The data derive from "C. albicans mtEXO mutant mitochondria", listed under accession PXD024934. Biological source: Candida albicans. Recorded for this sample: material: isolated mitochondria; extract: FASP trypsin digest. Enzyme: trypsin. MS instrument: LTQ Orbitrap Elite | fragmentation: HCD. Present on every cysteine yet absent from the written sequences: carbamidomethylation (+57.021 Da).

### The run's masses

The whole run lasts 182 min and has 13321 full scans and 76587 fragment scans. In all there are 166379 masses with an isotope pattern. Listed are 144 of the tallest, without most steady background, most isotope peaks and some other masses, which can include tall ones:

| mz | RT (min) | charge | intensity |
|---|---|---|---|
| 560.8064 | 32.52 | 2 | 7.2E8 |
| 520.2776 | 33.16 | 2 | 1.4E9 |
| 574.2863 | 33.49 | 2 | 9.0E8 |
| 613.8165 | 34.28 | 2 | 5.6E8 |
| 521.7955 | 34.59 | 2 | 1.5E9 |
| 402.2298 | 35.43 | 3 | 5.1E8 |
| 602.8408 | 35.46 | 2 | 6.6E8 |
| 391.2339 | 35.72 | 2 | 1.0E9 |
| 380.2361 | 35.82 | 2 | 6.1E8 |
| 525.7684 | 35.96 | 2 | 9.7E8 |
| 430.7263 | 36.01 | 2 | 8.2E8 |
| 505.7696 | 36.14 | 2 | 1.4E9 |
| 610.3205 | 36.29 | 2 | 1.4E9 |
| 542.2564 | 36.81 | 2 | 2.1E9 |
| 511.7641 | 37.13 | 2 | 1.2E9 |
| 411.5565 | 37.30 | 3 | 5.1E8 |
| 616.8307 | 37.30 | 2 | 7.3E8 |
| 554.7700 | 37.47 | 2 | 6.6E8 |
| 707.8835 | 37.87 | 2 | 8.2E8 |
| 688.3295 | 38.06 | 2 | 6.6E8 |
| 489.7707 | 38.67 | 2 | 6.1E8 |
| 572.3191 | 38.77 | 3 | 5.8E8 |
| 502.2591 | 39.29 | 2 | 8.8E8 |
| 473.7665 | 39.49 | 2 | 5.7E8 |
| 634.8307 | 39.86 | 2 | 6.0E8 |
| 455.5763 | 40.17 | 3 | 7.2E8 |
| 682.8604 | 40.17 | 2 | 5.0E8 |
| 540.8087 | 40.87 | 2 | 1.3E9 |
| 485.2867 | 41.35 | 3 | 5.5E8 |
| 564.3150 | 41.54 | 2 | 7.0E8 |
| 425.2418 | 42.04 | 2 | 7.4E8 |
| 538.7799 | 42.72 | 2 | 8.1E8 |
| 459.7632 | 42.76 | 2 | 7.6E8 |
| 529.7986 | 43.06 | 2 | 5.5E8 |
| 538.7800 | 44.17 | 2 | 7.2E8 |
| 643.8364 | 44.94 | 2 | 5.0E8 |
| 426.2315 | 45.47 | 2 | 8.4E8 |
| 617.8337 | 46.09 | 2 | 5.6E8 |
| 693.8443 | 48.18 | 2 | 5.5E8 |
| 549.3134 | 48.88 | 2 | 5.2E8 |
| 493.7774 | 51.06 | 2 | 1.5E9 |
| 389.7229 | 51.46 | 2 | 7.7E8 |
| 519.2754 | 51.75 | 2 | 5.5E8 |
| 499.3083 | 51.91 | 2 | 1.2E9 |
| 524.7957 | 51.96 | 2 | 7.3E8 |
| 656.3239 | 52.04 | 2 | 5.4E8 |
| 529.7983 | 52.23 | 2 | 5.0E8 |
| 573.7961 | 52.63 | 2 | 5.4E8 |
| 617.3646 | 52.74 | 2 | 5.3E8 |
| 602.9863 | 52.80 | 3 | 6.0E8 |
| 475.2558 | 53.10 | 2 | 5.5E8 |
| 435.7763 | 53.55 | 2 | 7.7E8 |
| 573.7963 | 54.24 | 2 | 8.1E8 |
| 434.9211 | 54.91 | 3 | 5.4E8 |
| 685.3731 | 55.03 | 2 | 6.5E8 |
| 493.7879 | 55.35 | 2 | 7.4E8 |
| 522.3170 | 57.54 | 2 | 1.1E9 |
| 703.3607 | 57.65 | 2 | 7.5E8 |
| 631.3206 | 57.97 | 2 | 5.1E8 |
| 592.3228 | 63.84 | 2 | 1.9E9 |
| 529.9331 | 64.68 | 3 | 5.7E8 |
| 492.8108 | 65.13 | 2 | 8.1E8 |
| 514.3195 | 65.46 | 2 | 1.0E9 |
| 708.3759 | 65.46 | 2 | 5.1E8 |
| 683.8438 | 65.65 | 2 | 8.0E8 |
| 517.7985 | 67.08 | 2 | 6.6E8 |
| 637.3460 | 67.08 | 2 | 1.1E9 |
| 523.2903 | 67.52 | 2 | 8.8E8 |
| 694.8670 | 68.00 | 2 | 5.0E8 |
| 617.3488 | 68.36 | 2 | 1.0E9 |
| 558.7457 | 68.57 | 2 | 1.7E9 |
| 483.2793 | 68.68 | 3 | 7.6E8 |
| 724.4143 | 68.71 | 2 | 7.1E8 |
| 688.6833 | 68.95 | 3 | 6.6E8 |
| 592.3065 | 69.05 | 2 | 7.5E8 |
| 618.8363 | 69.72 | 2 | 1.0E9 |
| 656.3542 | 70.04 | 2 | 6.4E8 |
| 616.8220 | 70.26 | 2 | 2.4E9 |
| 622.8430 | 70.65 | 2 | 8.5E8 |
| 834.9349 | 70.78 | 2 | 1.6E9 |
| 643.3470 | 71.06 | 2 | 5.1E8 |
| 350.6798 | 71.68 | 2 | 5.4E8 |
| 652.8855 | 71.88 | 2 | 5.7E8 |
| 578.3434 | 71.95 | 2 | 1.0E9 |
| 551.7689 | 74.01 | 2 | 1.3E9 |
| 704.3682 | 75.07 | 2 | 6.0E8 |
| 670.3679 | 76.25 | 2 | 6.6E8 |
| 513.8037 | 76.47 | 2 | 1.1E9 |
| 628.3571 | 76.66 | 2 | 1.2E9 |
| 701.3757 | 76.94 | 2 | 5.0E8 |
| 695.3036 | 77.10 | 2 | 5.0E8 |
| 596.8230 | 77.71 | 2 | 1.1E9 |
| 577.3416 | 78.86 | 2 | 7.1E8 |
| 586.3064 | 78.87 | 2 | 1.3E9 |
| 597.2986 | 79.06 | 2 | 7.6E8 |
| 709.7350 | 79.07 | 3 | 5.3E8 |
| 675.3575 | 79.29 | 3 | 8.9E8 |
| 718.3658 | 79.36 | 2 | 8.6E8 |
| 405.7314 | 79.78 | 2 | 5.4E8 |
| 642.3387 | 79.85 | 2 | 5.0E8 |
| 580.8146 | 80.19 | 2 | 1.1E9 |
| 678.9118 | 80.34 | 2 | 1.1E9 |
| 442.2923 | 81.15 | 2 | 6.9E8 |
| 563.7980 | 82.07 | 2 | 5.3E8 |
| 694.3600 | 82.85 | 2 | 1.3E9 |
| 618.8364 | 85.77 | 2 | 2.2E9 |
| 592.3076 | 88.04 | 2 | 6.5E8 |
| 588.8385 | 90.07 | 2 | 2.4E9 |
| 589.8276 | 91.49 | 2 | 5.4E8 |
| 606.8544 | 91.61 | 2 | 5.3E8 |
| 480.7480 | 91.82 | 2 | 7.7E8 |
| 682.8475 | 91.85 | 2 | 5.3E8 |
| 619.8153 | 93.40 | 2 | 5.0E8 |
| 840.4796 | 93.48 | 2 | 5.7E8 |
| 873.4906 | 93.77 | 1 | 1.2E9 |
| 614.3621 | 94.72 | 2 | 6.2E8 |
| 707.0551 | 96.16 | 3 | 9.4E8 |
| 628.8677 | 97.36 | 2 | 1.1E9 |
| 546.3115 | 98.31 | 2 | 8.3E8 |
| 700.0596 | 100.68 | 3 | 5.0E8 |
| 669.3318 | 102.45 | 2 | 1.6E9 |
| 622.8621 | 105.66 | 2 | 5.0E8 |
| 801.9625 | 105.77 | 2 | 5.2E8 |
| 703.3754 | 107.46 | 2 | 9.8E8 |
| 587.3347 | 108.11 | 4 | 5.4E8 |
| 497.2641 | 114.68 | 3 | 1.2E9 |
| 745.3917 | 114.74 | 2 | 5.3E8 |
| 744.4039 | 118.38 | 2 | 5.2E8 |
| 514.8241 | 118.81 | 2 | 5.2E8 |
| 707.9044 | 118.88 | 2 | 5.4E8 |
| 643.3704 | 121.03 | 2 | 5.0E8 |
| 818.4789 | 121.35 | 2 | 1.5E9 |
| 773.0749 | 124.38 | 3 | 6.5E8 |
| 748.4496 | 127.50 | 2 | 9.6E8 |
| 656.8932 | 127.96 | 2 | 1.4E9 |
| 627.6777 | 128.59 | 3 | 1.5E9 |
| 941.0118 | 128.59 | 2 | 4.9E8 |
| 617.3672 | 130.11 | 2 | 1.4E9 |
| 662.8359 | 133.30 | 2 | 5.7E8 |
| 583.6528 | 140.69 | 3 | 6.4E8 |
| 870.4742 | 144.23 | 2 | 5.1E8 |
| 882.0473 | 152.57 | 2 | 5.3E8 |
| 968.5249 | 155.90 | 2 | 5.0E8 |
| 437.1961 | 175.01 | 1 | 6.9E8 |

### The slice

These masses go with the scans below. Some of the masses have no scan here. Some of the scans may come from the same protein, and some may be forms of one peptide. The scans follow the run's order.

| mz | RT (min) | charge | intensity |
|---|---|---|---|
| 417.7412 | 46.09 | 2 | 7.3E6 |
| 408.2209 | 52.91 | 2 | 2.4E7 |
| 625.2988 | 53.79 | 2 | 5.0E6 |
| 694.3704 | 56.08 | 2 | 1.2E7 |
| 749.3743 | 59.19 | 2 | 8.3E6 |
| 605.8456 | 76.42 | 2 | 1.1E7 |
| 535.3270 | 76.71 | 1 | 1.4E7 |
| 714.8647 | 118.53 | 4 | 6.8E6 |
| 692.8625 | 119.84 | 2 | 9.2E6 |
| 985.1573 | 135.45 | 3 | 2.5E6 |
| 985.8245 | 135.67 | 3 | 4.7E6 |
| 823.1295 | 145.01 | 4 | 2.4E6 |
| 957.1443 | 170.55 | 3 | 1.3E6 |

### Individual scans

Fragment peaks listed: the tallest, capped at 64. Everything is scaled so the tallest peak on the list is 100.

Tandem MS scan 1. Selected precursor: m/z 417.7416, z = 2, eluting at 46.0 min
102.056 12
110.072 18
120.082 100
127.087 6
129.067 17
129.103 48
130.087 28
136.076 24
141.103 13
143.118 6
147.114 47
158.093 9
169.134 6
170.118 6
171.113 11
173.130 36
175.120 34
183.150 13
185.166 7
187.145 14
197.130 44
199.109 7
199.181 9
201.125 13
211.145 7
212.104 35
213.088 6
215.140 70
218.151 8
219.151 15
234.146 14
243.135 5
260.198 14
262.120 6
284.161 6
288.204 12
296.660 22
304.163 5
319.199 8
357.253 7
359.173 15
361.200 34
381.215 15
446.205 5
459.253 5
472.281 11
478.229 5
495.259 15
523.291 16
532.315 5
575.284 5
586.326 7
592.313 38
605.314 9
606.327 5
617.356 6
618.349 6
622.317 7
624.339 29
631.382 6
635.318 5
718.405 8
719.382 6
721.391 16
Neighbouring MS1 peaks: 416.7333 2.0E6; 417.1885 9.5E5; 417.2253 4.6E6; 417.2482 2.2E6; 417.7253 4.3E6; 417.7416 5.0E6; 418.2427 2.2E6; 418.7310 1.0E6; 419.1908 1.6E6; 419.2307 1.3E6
Suggested sequence: LPTGFTAK
Estimated confidence: fairly high
Alternatives: none in contention
Protein: Ferroxidase (FET34, A0A1D8PPC9)
Peaks accounted for:
102.056 12 n/a
110.072 18 n/a
120.082 100 F immonium
127.087 6 n/a
129.067 17 n/a
129.103 48 y1-H2O
130.087 28 y1-NH3
136.076 24 n/a
141.103 13 n/a
143.118 6 n/a
147.114 47 y1
158.093 9 n/a
169.134 6 n/a
170.118 6 n/a
171.113 11 n/a
173.130 36 n/a
175.120 34 n/a
183.150 13 a2
185.166 7 n/a
187.145 14 n/a
197.130 44 n/a
199.109 7 n/a
199.181 9 n/a
201.125 13 y2-NH3
211.145 7 b2
212.104 35 n/a
213.088 6 n/a
215.140 70 n/a
218.151 8 y2
219.151 15 n/a
234.146 14 n/a
243.135 5 n/a
260.198 14 n/a
262.120 6 n/a
284.161 6 n/a
288.204 12 n/a
296.660 22 n/a
304.163 5 y6-NH3^2
319.199 8 y3
357.253 7 n/a
359.173 15 n/a
361.200 34 y7^2
381.215 15 n/a
446.205 5 n/a
459.253 5 n/a
472.281 11 n/a
478.229 5 n/a
495.259 15 n/a
523.291 16 y5
532.315 5 n/a
575.284 5 internal PTGFTA
586.326 7 n/a
592.313 38 n/a
605.314 9 n/a
606.327 5 y6-H2O
617.356 6 n/a
618.349 6 n/a
622.317 7 n/a
624.339 29 y6
631.382 6 n/a
635.318 5 n/a
718.405 8 n/a
719.382 6 n/a
721.391 16 y7

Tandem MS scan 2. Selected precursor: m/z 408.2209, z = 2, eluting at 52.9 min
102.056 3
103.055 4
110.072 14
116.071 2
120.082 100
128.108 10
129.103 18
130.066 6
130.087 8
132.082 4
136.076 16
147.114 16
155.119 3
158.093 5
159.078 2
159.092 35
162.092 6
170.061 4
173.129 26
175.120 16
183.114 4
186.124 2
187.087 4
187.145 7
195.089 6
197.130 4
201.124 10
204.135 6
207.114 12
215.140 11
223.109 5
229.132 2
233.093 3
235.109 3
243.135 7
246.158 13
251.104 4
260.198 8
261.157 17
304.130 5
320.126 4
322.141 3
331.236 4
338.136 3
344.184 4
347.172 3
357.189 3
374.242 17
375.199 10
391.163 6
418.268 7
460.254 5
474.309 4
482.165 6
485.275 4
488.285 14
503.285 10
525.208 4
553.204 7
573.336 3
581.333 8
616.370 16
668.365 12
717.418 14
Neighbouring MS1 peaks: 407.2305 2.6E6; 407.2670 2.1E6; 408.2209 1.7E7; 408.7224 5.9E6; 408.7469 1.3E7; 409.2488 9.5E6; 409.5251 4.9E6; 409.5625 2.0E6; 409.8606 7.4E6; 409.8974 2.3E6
Suggested sequence: FSYSALK
Estimated confidence: high
Alternatives: none in contention
Protein: 50S ribosomal protein L35 (CAALFM_C100980WA, A0A1D8PCD7)
Peaks accounted for:
102.056 3 n/a
103.055 4 n/a
110.072 14 n/a
116.071 2 n/a
120.082 100 F immonium
128.108 10 n/a
129.103 18 y1-H2O
130.066 6 n/a
130.087 8 y1-NH3
132.082 4 n/a
136.076 16 Y immonium
147.114 16 y1
155.119 3 n/a
158.093 5 n/a
159.078 2 n/a
159.092 35 n/a
162.092 6 n/a
170.061 4 n/a
173.129 26 n/a
175.120 16 n/a
183.114 4 n/a
186.124 2 n/a
187.087 4 n/a
187.145 7 n/a
195.089 6 n/a
197.130 4 n/a
201.124 10 y4-NH3^2
204.135 6 n/a
207.114 12 a2
215.140 11 n/a
223.109 5 n/a
229.132 2 n/a
233.093 3 n/a
235.109 3 b2
243.135 7 n/a
246.158 13 n/a
251.104 4 n/a
260.198 8 y2
261.157 17 n/a
304.130 5 internal YSA-H2O
320.126 4 internal SYS-H2O
322.141 3 internal YSA
331.236 4 y3
338.136 3 internal SYS
344.184 4 n/a
347.172 3 n/a
357.189 3 n/a
374.242 17 n/a
375.199 10 n/a
391.163 6 n/a
418.268 7 y4
460.254 5 n/a
474.309 4 n/a
482.165 6 n/a
485.275 4 n/a
488.285 14 n/a
503.285 10 n/a
525.208 4 n/a
553.204 7 n/a
573.336 3 n/a
581.333 8 y5
616.370 16 n/a
668.365 12 y6
717.418 14 n/a

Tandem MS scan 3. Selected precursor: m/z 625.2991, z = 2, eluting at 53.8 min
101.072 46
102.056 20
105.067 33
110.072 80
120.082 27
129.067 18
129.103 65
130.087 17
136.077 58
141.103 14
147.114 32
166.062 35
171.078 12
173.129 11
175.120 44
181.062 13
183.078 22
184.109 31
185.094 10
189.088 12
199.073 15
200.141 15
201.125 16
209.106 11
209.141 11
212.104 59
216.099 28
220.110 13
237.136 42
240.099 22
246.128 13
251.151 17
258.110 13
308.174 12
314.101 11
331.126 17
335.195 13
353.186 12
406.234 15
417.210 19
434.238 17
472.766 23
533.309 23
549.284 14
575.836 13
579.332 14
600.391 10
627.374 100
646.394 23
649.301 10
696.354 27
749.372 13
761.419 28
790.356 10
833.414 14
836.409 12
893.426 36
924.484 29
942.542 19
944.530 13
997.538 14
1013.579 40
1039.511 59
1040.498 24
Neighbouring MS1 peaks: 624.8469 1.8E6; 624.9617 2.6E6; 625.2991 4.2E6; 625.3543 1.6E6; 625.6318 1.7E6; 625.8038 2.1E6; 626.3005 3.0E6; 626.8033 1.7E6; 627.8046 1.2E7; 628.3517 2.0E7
Suggested sequence: EQLMVMNEQK
Estimated confidence: low
Alternatives: none in contention
Protein: Pep7p (PEP7, Q59UQ8), if the peptide is right
Peaks accounted for:
101.072 46 Q immonium
102.056 20 a1
105.067 33 n/a
110.072 80 n/a
120.082 27 n/a
129.067 18 n/a
129.103 65 y1-H2O
130.087 17 y1-NH3
136.077 58 n/a
141.103 14 n/a
147.114 32 y1
166.062 35 n/a
171.078 12 n/a
173.129 11 n/a
175.120 44 n/a
181.062 13 n/a
183.078 22 n/a
184.109 31 n/a
185.094 10 n/a
189.088 12 n/a
199.073 15 n/a
200.141 15 n/a
201.125 16 n/a
209.106 11 n/a
209.141 11 n/a
212.104 59 n/a
216.099 28 n/a
220.110 13 n/a
237.136 42 n/a
240.099 22 b2-H2O
246.128 13 n/a
251.151 17 n/a
258.110 13 b2
308.174 12 n/a
314.101 11 n/a
331.126 17 n/a
335.195 13 n/a
353.186 12 b3-H2O
406.234 15 n/a
417.210 19 n/a
434.238 17 n/a
472.766 23 n/a
533.309 23 n/a
549.284 14 n/a
575.836 13 n/a
579.332 14 n/a
600.391 10 n/a
627.374 100 n/a
646.394 23 n/a
649.301 10 y5
696.354 27 n/a
749.372 13 n/a
761.419 28 n/a
790.356 10 n/a
833.414 14 n/a
836.409 12 n/a
893.426 36 n/a
924.484 29 n/a
942.542 19 n/a
944.530 13 n/a
997.538 14 n/a
1013.579 40 n/a
1039.511 59 n/a
1040.498 24 n/a

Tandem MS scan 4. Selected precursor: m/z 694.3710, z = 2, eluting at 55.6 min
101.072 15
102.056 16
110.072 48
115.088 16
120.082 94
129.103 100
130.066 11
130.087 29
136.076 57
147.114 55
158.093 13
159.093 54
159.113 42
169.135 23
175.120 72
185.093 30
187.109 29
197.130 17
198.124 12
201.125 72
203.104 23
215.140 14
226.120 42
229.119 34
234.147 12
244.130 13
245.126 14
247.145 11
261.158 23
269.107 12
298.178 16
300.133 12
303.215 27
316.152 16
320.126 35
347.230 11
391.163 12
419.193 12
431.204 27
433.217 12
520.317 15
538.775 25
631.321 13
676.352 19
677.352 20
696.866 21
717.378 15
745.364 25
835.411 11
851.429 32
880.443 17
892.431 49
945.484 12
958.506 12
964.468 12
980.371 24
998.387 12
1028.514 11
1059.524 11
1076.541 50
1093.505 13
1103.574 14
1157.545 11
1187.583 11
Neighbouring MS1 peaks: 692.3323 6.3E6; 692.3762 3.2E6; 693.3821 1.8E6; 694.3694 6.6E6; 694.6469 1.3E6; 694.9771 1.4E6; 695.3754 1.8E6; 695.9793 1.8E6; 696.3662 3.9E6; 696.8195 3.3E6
Suggested sequence: SVELAETHPLYK picked at isotope +1
Estimated confidence: low
Alternatives: none in contention
Protein: Enhancer of translation termination 1 (ETT1, Q5A0J9), if the peptide is right
Peaks accounted for:
101.072 15 n/a
102.056 16 E immonium
110.072 48 H immonium
115.088 16 n/a
120.082 94 n/a
129.103 100 y1-H2O
130.066 11 n/a
130.087 29 y1-NH3
136.076 57 Y immonium
147.114 55 y1
158.093 13 n/a
159.093 54 n/a
159.113 42 a2
169.135 23 n/a
175.120 72 n/a
185.093 30 n/a
187.109 29 b2
197.130 17 n/a
198.124 12 n/a
201.125 72 n/a
203.104 23 n/a
215.140 14 n/a
226.120 42 n/a
229.119 34 n/a
234.147 12 n/a
244.130 13 n/a
245.126 14 n/a
247.145 11 n/a
261.158 23 n/a
269.107 12 n/a
298.178 16 n/a
300.133 12 n/a
303.215 27 n/a
316.152 16 b3
320.126 35 n/a
347.230 11 n/a
391.163 12 n/a
419.193 12 n/a
431.204 27 n/a
433.217 12 n/a
520.317 15 y4
538.775 25 n/a
631.321 13 n/a
676.352 19 n/a
677.352 20 n/a
696.866 21 n/a
717.378 15 n/a
745.364 25 n/a
835.411 11 n/a
851.429 32 n/a
880.443 17 n/a
892.431 49 n/a
945.484 12 n/a
958.506 12 y8
964.468 12 n/a
980.371 24 n/a
998.387 12 n/a
1028.514 11 n/a
1059.524 11 n/a
1076.541 50 n/a
1093.505 13 n/a
1103.574 14 n/a
1157.545 11 n/a
1187.583 11 n/a

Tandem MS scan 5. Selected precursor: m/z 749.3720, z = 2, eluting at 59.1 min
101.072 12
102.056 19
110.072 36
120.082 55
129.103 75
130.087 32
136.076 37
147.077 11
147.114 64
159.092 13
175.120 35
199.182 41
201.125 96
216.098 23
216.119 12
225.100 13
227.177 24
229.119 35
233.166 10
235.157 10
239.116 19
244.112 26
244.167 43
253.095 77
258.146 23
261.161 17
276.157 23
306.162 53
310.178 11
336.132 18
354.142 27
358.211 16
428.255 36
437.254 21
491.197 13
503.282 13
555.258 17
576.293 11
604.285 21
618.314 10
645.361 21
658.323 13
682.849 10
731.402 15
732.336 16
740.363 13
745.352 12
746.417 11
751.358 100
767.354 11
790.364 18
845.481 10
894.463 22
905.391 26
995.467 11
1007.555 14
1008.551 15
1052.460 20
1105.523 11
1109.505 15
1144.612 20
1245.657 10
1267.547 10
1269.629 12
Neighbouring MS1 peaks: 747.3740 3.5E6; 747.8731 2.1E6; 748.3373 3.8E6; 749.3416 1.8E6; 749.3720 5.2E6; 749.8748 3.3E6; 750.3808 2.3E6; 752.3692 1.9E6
Suggested sequence: DHTHLYLDNLEK
Estimated confidence: high
Alternatives: none in contention
Protein: Enhancer of translation termination 1 (ETT1, Q5A0J9)
Peaks accounted for:
101.072 12 n/a
102.056 19 E immonium
110.072 36 H immonium
120.082 55 n/a
129.103 75 y1-H2O
130.087 32 y1-NH3
136.076 37 Y immonium
147.077 11 n/a
147.114 64 y1
159.092 13 n/a
175.120 35 n/a
199.182 41 n/a
201.125 96 n/a
216.098 23 n/a
216.119 12 n/a
225.100 13 a2
227.177 24 n/a
229.119 35 n/a
233.166 10 n/a
235.157 10 n/a
239.116 19 n/a
244.112 26 n/a
244.167 43 n/a
253.095 77 b2
258.146 23 y2-H2O
261.161 17 n/a
276.157 23 y2
306.162 53 n/a
310.178 11 n/a
336.132 18 b3-H2O
354.142 27 b3
358.211 16 n/a
428.255 36 n/a
437.254 21 n/a
491.197 13 b4
503.282 13 y4
555.258 17 b9^2
576.293 11 a5
604.285 21 b5
618.314 10 y5
645.361 21 n/a
658.323 13 n/a
682.849 10 y11-H2O^2
731.402 15 y6
732.336 16 n/a
740.363 13 precursor-H2O^2
745.352 12 n/a
746.417 11 n/a
751.358 100 n/a
767.354 11 b6
790.364 18 n/a
845.481 10 n/a
894.463 22 y7
905.391 26 n/a
995.467 11 b8
1007.555 14 y8
1008.551 15 y8 isotope
1052.460 20 n/a
1105.523 11 n/a
1109.505 15 b9
1144.612 20 y9
1245.657 10 y10
1267.547 10 n/a
1269.629 12 n/a
Likely interfering peptide: DITNFDSDTENPK, 2+, precursor 748.33. Ions: b2 229.119, y2 244.167, y3 358.211, y7 790.364, y8 905.391, y9 1052.460, y11 1267.547

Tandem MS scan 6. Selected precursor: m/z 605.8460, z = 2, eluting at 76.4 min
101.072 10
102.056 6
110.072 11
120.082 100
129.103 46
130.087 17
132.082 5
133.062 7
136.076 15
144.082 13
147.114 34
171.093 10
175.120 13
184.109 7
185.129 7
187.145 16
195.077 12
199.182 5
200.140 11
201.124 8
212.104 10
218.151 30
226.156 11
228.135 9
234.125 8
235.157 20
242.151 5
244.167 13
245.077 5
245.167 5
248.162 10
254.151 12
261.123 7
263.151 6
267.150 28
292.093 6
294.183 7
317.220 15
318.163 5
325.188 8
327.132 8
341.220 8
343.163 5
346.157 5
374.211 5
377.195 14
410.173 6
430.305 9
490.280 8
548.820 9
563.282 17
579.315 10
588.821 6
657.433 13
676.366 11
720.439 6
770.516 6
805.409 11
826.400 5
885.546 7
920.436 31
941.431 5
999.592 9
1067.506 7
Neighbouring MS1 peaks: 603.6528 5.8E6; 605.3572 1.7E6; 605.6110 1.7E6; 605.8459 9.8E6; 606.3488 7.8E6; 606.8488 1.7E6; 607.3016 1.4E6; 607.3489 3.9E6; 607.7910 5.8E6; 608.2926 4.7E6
Suggested sequence: NPNDINLLVAK
Estimated confidence: high
Alternatives: none in contention
Protein: Enhancer of translation termination 1 (ETT1, Q5A0J9)
Peaks accounted for:
101.072 10 n/a
102.056 6 n/a
110.072 11 n/a
120.082 100 n/a
129.103 46 y1-H2O
130.087 17 y1-NH3
132.082 5 n/a
133.062 7 n/a
136.076 15 n/a
144.082 13 n/a
147.114 34 y1
171.093 10 n/a
175.120 13 n/a
184.109 7 a2
185.129 7 n/a
187.145 16 n/a
195.077 12 b2-NH3
199.182 5 n/a
200.140 11 y2-H2O
201.124 8 y2-NH3
212.104 10 b2
218.151 30 y2
226.156 11 n/a
228.135 9 n/a
234.125 8 n/a
235.157 20 n/a
242.151 5 n/a
244.167 13 n/a
245.077 5 n/a
245.167 5 n/a
248.162 10 n/a
254.151 12 n/a
261.123 7 n/a
263.151 6 n/a
267.150 28 n/a
292.093 6 n/a
294.183 7 n/a
317.220 15 y3
318.163 5 n/a
325.188 8 n/a
327.132 8 internal PND
341.220 8 internal INL
343.163 5 internal NDI
346.157 5 n/a
374.211 5 n/a
377.195 14 n/a
410.173 6 n/a
430.305 9 y4
490.280 8 n/a
548.820 9 y10^2
563.282 17 n/a
579.315 10 n/a
588.821 6 n/a
657.433 13 y6
676.366 11 n/a
720.439 6 n/a
770.516 6 y7
805.409 11 n/a
826.400 5 n/a
885.546 7 y8
920.436 31 n/a
941.431 5 n/a
999.592 9 y9
1067.506 7 n/a

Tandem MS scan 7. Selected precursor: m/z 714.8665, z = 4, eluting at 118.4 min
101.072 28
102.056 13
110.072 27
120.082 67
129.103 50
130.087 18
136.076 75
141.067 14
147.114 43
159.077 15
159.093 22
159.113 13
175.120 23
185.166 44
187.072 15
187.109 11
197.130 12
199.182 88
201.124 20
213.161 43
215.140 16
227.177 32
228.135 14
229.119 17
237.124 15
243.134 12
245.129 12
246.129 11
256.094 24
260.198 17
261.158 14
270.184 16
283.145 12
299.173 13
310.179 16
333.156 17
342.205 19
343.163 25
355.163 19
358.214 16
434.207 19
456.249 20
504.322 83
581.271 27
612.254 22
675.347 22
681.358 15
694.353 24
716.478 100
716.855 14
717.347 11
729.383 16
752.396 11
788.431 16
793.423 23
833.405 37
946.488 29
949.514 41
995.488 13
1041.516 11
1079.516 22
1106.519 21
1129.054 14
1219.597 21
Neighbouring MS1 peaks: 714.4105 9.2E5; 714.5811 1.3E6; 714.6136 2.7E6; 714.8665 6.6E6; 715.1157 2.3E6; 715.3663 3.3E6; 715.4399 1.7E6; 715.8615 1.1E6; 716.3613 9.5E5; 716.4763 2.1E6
Suggested sequence: no confident match

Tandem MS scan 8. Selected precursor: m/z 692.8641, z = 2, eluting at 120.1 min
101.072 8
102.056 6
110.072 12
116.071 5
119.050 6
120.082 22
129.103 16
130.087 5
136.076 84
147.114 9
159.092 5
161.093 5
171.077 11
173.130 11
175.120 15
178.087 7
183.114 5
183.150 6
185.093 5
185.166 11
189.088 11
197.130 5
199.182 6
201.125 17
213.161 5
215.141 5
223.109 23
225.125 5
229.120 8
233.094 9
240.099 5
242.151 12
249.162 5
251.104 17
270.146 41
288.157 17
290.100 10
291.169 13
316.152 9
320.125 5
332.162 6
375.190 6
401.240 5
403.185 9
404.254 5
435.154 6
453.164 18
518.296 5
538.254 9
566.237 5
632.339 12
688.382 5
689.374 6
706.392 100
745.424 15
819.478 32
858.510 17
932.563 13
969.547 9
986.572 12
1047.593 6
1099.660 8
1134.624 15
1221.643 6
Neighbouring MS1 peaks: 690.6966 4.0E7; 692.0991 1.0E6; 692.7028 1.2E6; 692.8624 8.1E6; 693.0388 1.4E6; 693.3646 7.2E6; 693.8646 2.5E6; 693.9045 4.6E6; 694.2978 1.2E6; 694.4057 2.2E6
Suggested sequence: YSSDIIPSFLSR
Estimated confidence: high
Alternatives: none in contention
Protein: Ferroxidase (FET34, A0A1D8PPC9)
Peaks accounted for:
101.072 8 n/a
102.056 6 n/a
110.072 12 n/a
116.071 5 n/a
119.050 6 n/a
120.082 22 F immonium
129.103 16 n/a
130.087 5 n/a
136.076 84 Y immonium
147.114 9 n/a
159.092 5 n/a
161.093 5 n/a
171.077 11 n/a
173.130 11 internal LS-CO
175.120 15 y1
178.087 7 n/a
183.114 5 internal LS-H2O
183.150 6 n/a
185.093 5 internal PS
185.166 11 n/a
189.088 11 n/a
197.130 5 n/a
199.182 6 n/a
201.125 17 internal LS
213.161 5 n/a
215.141 5 n/a
223.109 23 a2
225.125 5 n/a
229.120 8 internal DI
233.094 9 b2-H2O
240.099 5 n/a
242.151 12 n/a
249.162 5 n/a
251.104 17 b2
270.146 41 n/a
288.157 17 n/a
290.100 10 internal SSD
291.169 13 n/a
316.152 9 internal SDI
320.125 5 b3-H2O
332.162 6 internal PSF
375.190 6 n/a
401.240 5 y7-H2O^2
403.185 9 internal SSDI
404.254 5 n/a
435.154 6 b4-H2O
453.164 18 b4
518.296 5 n/a
538.254 9 n/a
566.237 5 n/a
632.339 12 n/a
688.382 5 y6-H2O
689.374 6 n/a
706.392 100 y6
745.424 15 n/a
819.478 32 y7
858.510 17 n/a
932.563 13 y8
969.547 9 n/a
986.572 12 n/a
1047.593 6 y9
1099.660 8 n/a
1134.624 15 y10
1221.643 6 n/a

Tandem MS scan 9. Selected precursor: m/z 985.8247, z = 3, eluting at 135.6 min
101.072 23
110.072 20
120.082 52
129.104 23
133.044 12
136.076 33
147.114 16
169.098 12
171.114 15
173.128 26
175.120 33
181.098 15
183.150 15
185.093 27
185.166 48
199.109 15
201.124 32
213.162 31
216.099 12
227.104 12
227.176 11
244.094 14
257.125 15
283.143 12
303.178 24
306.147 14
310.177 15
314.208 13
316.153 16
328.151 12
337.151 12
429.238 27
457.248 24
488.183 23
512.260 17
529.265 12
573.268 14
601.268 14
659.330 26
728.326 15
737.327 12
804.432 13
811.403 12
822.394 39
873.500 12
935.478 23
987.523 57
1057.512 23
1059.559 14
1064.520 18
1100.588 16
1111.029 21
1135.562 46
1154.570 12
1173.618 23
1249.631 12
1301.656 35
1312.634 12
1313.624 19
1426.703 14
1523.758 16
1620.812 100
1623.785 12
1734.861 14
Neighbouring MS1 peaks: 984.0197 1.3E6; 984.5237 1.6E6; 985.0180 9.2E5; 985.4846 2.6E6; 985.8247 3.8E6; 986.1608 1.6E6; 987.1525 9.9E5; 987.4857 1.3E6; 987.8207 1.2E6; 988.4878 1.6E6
Suggested sequence: VITGFGASPTECLPSSTIAEIYFAHER picked at isotope +2
Estimated confidence: high
Alternatives: none in contention
Protein: Hol4p (HOL4, A0A1D8PCL5)
Peaks accounted for:
101.072 23 n/a
110.072 20 H immonium
120.082 52 F immonium
129.104 23 n/a
133.044 12 C(cam) immonium
136.076 33 Y immonium
147.114 16 n/a
169.098 12 n/a
171.114 15 n/a
173.128 26 n/a
175.120 33 y1
181.098 15 n/a
183.150 15 n/a
185.093 27 n/a
185.166 48 a2
199.109 15 n/a
201.124 32 n/a
213.162 31 b2
216.099 12 internal GAS
227.104 12 n/a
227.176 11 n/a
244.094 14 n/a
257.125 15 n/a
283.143 12 n/a
303.178 24 n/a
306.147 14 internal TGF
310.177 15 n/a
314.208 13 b3
316.153 16 n/a
328.151 12 internal PTE
337.151 12 n/a
429.238 27 n/a
457.248 24 n/a
488.183 23 internal PTEC
512.260 17 y4
529.265 12 n/a
573.268 14 n/a
601.268 14 internal PTECL
659.330 26 y5
728.326 15 n/a
737.327 12 n/a
804.432 13 n/a
811.403 12 n/a
822.394 39 y6
873.500 12 n/a
935.478 23 y7
987.523 57 n/a
1057.512 23 n/a
1059.559 14 n/a
1064.520 18 y8
1100.588 16 n/a
1111.029 21 y19^2
1135.562 46 y9
1154.570 12 n/a
1173.618 23 n/a
1249.631 12 n/a
1301.656 35 n/a
1312.634 12 n/a
1313.624 19 n/a
1426.703 14 n/a
1523.758 16 y13
1620.812 100 y14
1623.785 12 n/a
1734.861 14 n/a

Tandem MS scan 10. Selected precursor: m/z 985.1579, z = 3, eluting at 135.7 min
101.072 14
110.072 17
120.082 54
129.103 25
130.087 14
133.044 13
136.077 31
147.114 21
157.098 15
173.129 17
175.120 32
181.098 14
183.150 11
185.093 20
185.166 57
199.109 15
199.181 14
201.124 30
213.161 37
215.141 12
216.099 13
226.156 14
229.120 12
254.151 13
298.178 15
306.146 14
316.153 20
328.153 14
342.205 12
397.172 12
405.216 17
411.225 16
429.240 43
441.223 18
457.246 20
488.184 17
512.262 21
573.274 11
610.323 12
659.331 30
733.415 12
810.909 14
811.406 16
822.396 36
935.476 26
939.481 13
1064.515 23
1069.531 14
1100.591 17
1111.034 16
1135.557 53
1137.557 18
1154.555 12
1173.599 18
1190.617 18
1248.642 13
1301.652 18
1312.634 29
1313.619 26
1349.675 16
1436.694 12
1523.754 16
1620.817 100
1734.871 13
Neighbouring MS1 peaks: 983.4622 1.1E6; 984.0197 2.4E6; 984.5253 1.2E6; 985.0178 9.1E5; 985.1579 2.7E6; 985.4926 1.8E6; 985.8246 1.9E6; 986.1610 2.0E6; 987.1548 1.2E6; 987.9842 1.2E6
Suggested sequence: VITGFGASPTECLPSSTIAEIYFAHER
Estimated confidence: high
Alternatives: none in contention
Protein: Hol4p (HOL4, A0A1D8PCL5)
Peaks accounted for:
101.072 14 n/a
110.072 17 H immonium
120.082 54 F immonium
129.103 25 n/a
130.087 14 n/a
133.044 13 C(cam) immonium
136.077 31 Y immonium
147.114 21 n/a
157.098 15 internal SP-CO
173.129 17 n/a
175.120 32 y1
181.098 14 internal PT-H2O
183.150 11 n/a
185.093 20 internal SP
185.166 57 a2
199.109 15 internal PT
199.181 14 n/a
201.124 30 n/a
213.161 37 b2
215.141 12 internal IT
216.099 13 internal GAS
226.156 14 n/a
229.120 12 n/a
254.151 13 n/a
298.178 15 internal LPS
306.146 14 internal TGF
316.153 20 n/a
328.153 14 internal PTE
342.205 12 n/a
397.172 12 n/a
405.216 17 n/a
411.225 16 n/a
429.240 43 n/a
441.223 18 y3
457.246 20 n/a
488.184 17 internal PTEC
512.262 21 y4
573.274 11 n/a
610.323 12 n/a
659.331 30 y5
733.415 12 n/a
810.909 14 y14^2
811.406 16 y14^2 isotope
822.396 36 y6
935.476 26 y7
939.481 13 n/a
1064.515 23 y8
1069.531 14 n/a
1100.591 17 n/a
1111.034 16 y19^2
1135.557 53 y9
1137.557 18 n/a
1154.555 12 y20^2
1173.599 18 n/a
1190.617 18 n/a
1248.642 13 y10
1301.652 18 n/a
1312.634 29 n/a
1313.619 26 n/a
1349.675 16 y11
1436.694 12 n/a
1523.754 16 y13
1620.817 100 y14
1734.871 13 n/a

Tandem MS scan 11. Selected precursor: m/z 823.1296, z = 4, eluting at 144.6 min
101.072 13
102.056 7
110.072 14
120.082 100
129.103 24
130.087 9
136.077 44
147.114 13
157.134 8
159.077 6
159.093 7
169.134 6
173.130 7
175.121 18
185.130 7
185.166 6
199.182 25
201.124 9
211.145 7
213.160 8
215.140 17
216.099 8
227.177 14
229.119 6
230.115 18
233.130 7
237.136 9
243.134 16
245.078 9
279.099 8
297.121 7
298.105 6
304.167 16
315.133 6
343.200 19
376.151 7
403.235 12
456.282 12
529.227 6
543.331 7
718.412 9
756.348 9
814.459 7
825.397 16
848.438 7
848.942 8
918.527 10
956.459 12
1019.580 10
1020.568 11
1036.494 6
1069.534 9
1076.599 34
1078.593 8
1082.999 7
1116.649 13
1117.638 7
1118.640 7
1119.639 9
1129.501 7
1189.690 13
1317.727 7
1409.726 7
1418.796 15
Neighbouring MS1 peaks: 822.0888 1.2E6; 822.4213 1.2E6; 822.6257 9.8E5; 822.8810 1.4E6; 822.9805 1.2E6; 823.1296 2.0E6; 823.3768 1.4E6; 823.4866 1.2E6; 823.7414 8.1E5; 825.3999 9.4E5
Suggested sequence: GVFVIDDDDFPYDYDEDVVLTVGDHYHK picked at isotope +2
Estimated confidence: fairly high
Alternatives: none in contention
Protein: Ferroxidase (FET34, A0A1D8PPC9)
Peaks accounted for:
101.072 13 n/a
102.056 7 E immonium
110.072 14 H immonium
120.082 100 F immonium
129.103 24 a2
130.087 9 y1-NH3
136.077 44 Y immonium
147.114 13 y1
157.134 8 n/a
159.077 6 n/a
159.093 7 n/a
169.134 6 n/a
173.130 7 n/a
175.121 18 n/a
185.130 7 n/a
185.166 6 n/a
199.182 25 n/a
201.124 9 n/a
211.145 7 n/a
213.160 8 n/a
215.140 17 n/a
216.099 8 n/a
227.177 14 n/a
229.119 6 n/a
230.115 18 n/a
233.130 7 n/a
237.136 9 n/a
243.134 16 n/a
245.078 9 n/a
279.099 8 n/a
297.121 7 n/a
298.105 6 n/a
304.167 16 b3
315.133 6 n/a
343.200 19 n/a
376.151 7 internal PYD
403.235 12 b4
456.282 12 n/a
529.227 6 n/a
543.331 7 n/a
718.412 9 n/a
756.348 9 y6
814.459 7 n/a
825.397 16 n/a
848.438 7 n/a
848.942 8 n/a
918.527 10 n/a
956.459 12 y8
1019.580 10 n/a
1020.568 11 n/a
1036.494 6 n/a
1069.534 9 y9
1076.599 34 n/a
1078.593 8 n/a
1082.999 7 y18^2
1116.649 13 n/a
1117.638 7 n/a
1118.640 7 n/a
1119.639 9 n/a
1129.501 7 n/a
1189.690 13 n/a
1317.727 7 n/a
1409.726 7 n/a
1418.796 15 n/a

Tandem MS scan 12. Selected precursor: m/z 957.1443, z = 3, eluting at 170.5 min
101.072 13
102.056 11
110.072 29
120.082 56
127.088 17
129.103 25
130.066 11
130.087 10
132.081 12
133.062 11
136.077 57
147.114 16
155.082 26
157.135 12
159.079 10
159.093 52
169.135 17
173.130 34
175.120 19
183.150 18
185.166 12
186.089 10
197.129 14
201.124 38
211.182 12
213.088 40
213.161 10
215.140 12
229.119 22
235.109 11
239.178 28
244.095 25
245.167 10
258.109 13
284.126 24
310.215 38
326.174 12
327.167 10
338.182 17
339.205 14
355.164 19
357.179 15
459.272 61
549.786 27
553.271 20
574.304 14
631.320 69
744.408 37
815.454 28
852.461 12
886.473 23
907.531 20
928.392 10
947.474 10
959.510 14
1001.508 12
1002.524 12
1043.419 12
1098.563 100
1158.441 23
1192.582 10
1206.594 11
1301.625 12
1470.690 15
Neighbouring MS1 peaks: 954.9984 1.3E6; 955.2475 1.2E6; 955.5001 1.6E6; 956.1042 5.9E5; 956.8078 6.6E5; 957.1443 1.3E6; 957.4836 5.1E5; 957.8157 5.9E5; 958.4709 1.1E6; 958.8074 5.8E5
Suggested sequence: unassigned

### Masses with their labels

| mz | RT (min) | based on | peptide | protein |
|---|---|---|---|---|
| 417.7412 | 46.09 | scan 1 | LPTGFTAK | FET34 |
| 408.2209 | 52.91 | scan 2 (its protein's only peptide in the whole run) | FSYSALK | 50S ribosomal protein L35 (A0A1D8PCD7) (rests on one peptide) |
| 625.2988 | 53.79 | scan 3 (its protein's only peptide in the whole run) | EQLMVMNEQK (uncertain) | PEP7, if the peptide is right (rests on one peptide) |
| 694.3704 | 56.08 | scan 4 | SVELAETHPLYK picked at isotope +1 (uncertain) | ETT1, if the peptide is right |
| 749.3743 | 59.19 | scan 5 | DHTHLYLDNLEK | ETT1 |
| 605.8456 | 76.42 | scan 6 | NPNDINLLVAK | ETT1 |
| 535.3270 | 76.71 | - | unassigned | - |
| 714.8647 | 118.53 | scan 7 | unassigned | - |
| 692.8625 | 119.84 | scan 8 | YSSDIIPSFLSR | FET34 |
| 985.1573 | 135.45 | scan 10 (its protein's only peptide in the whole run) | VITGFGASPTECLPSSTIAEIYFAHER | HOL4 (rests on one peptide) |
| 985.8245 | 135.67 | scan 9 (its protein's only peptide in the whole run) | VITGFGASPTECLPSSTIAEIYFAHER picked at isotope +2 | HOL4 (rests on one peptide) |
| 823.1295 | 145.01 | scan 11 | GVFVIDDDDFPYDYDEDVVLTVGDHYHK picked at isotope +2 | FET34 |
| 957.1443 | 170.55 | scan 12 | unassigned | - |

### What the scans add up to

- Scans 1, 8 and 11: 3 peptides of Ferroxidase (FET34, A0A1D8PPC9). These scans cover residues 138-177 and 547-554 of its 625 residues.
- Scans 5 and 6: 2 peptides of Enhancer of translation termination 1 (ETT1, Q5A0J9). These scans cover residues 141-151 and 277-288 of its 421 residues. Scan 4 may belong here too.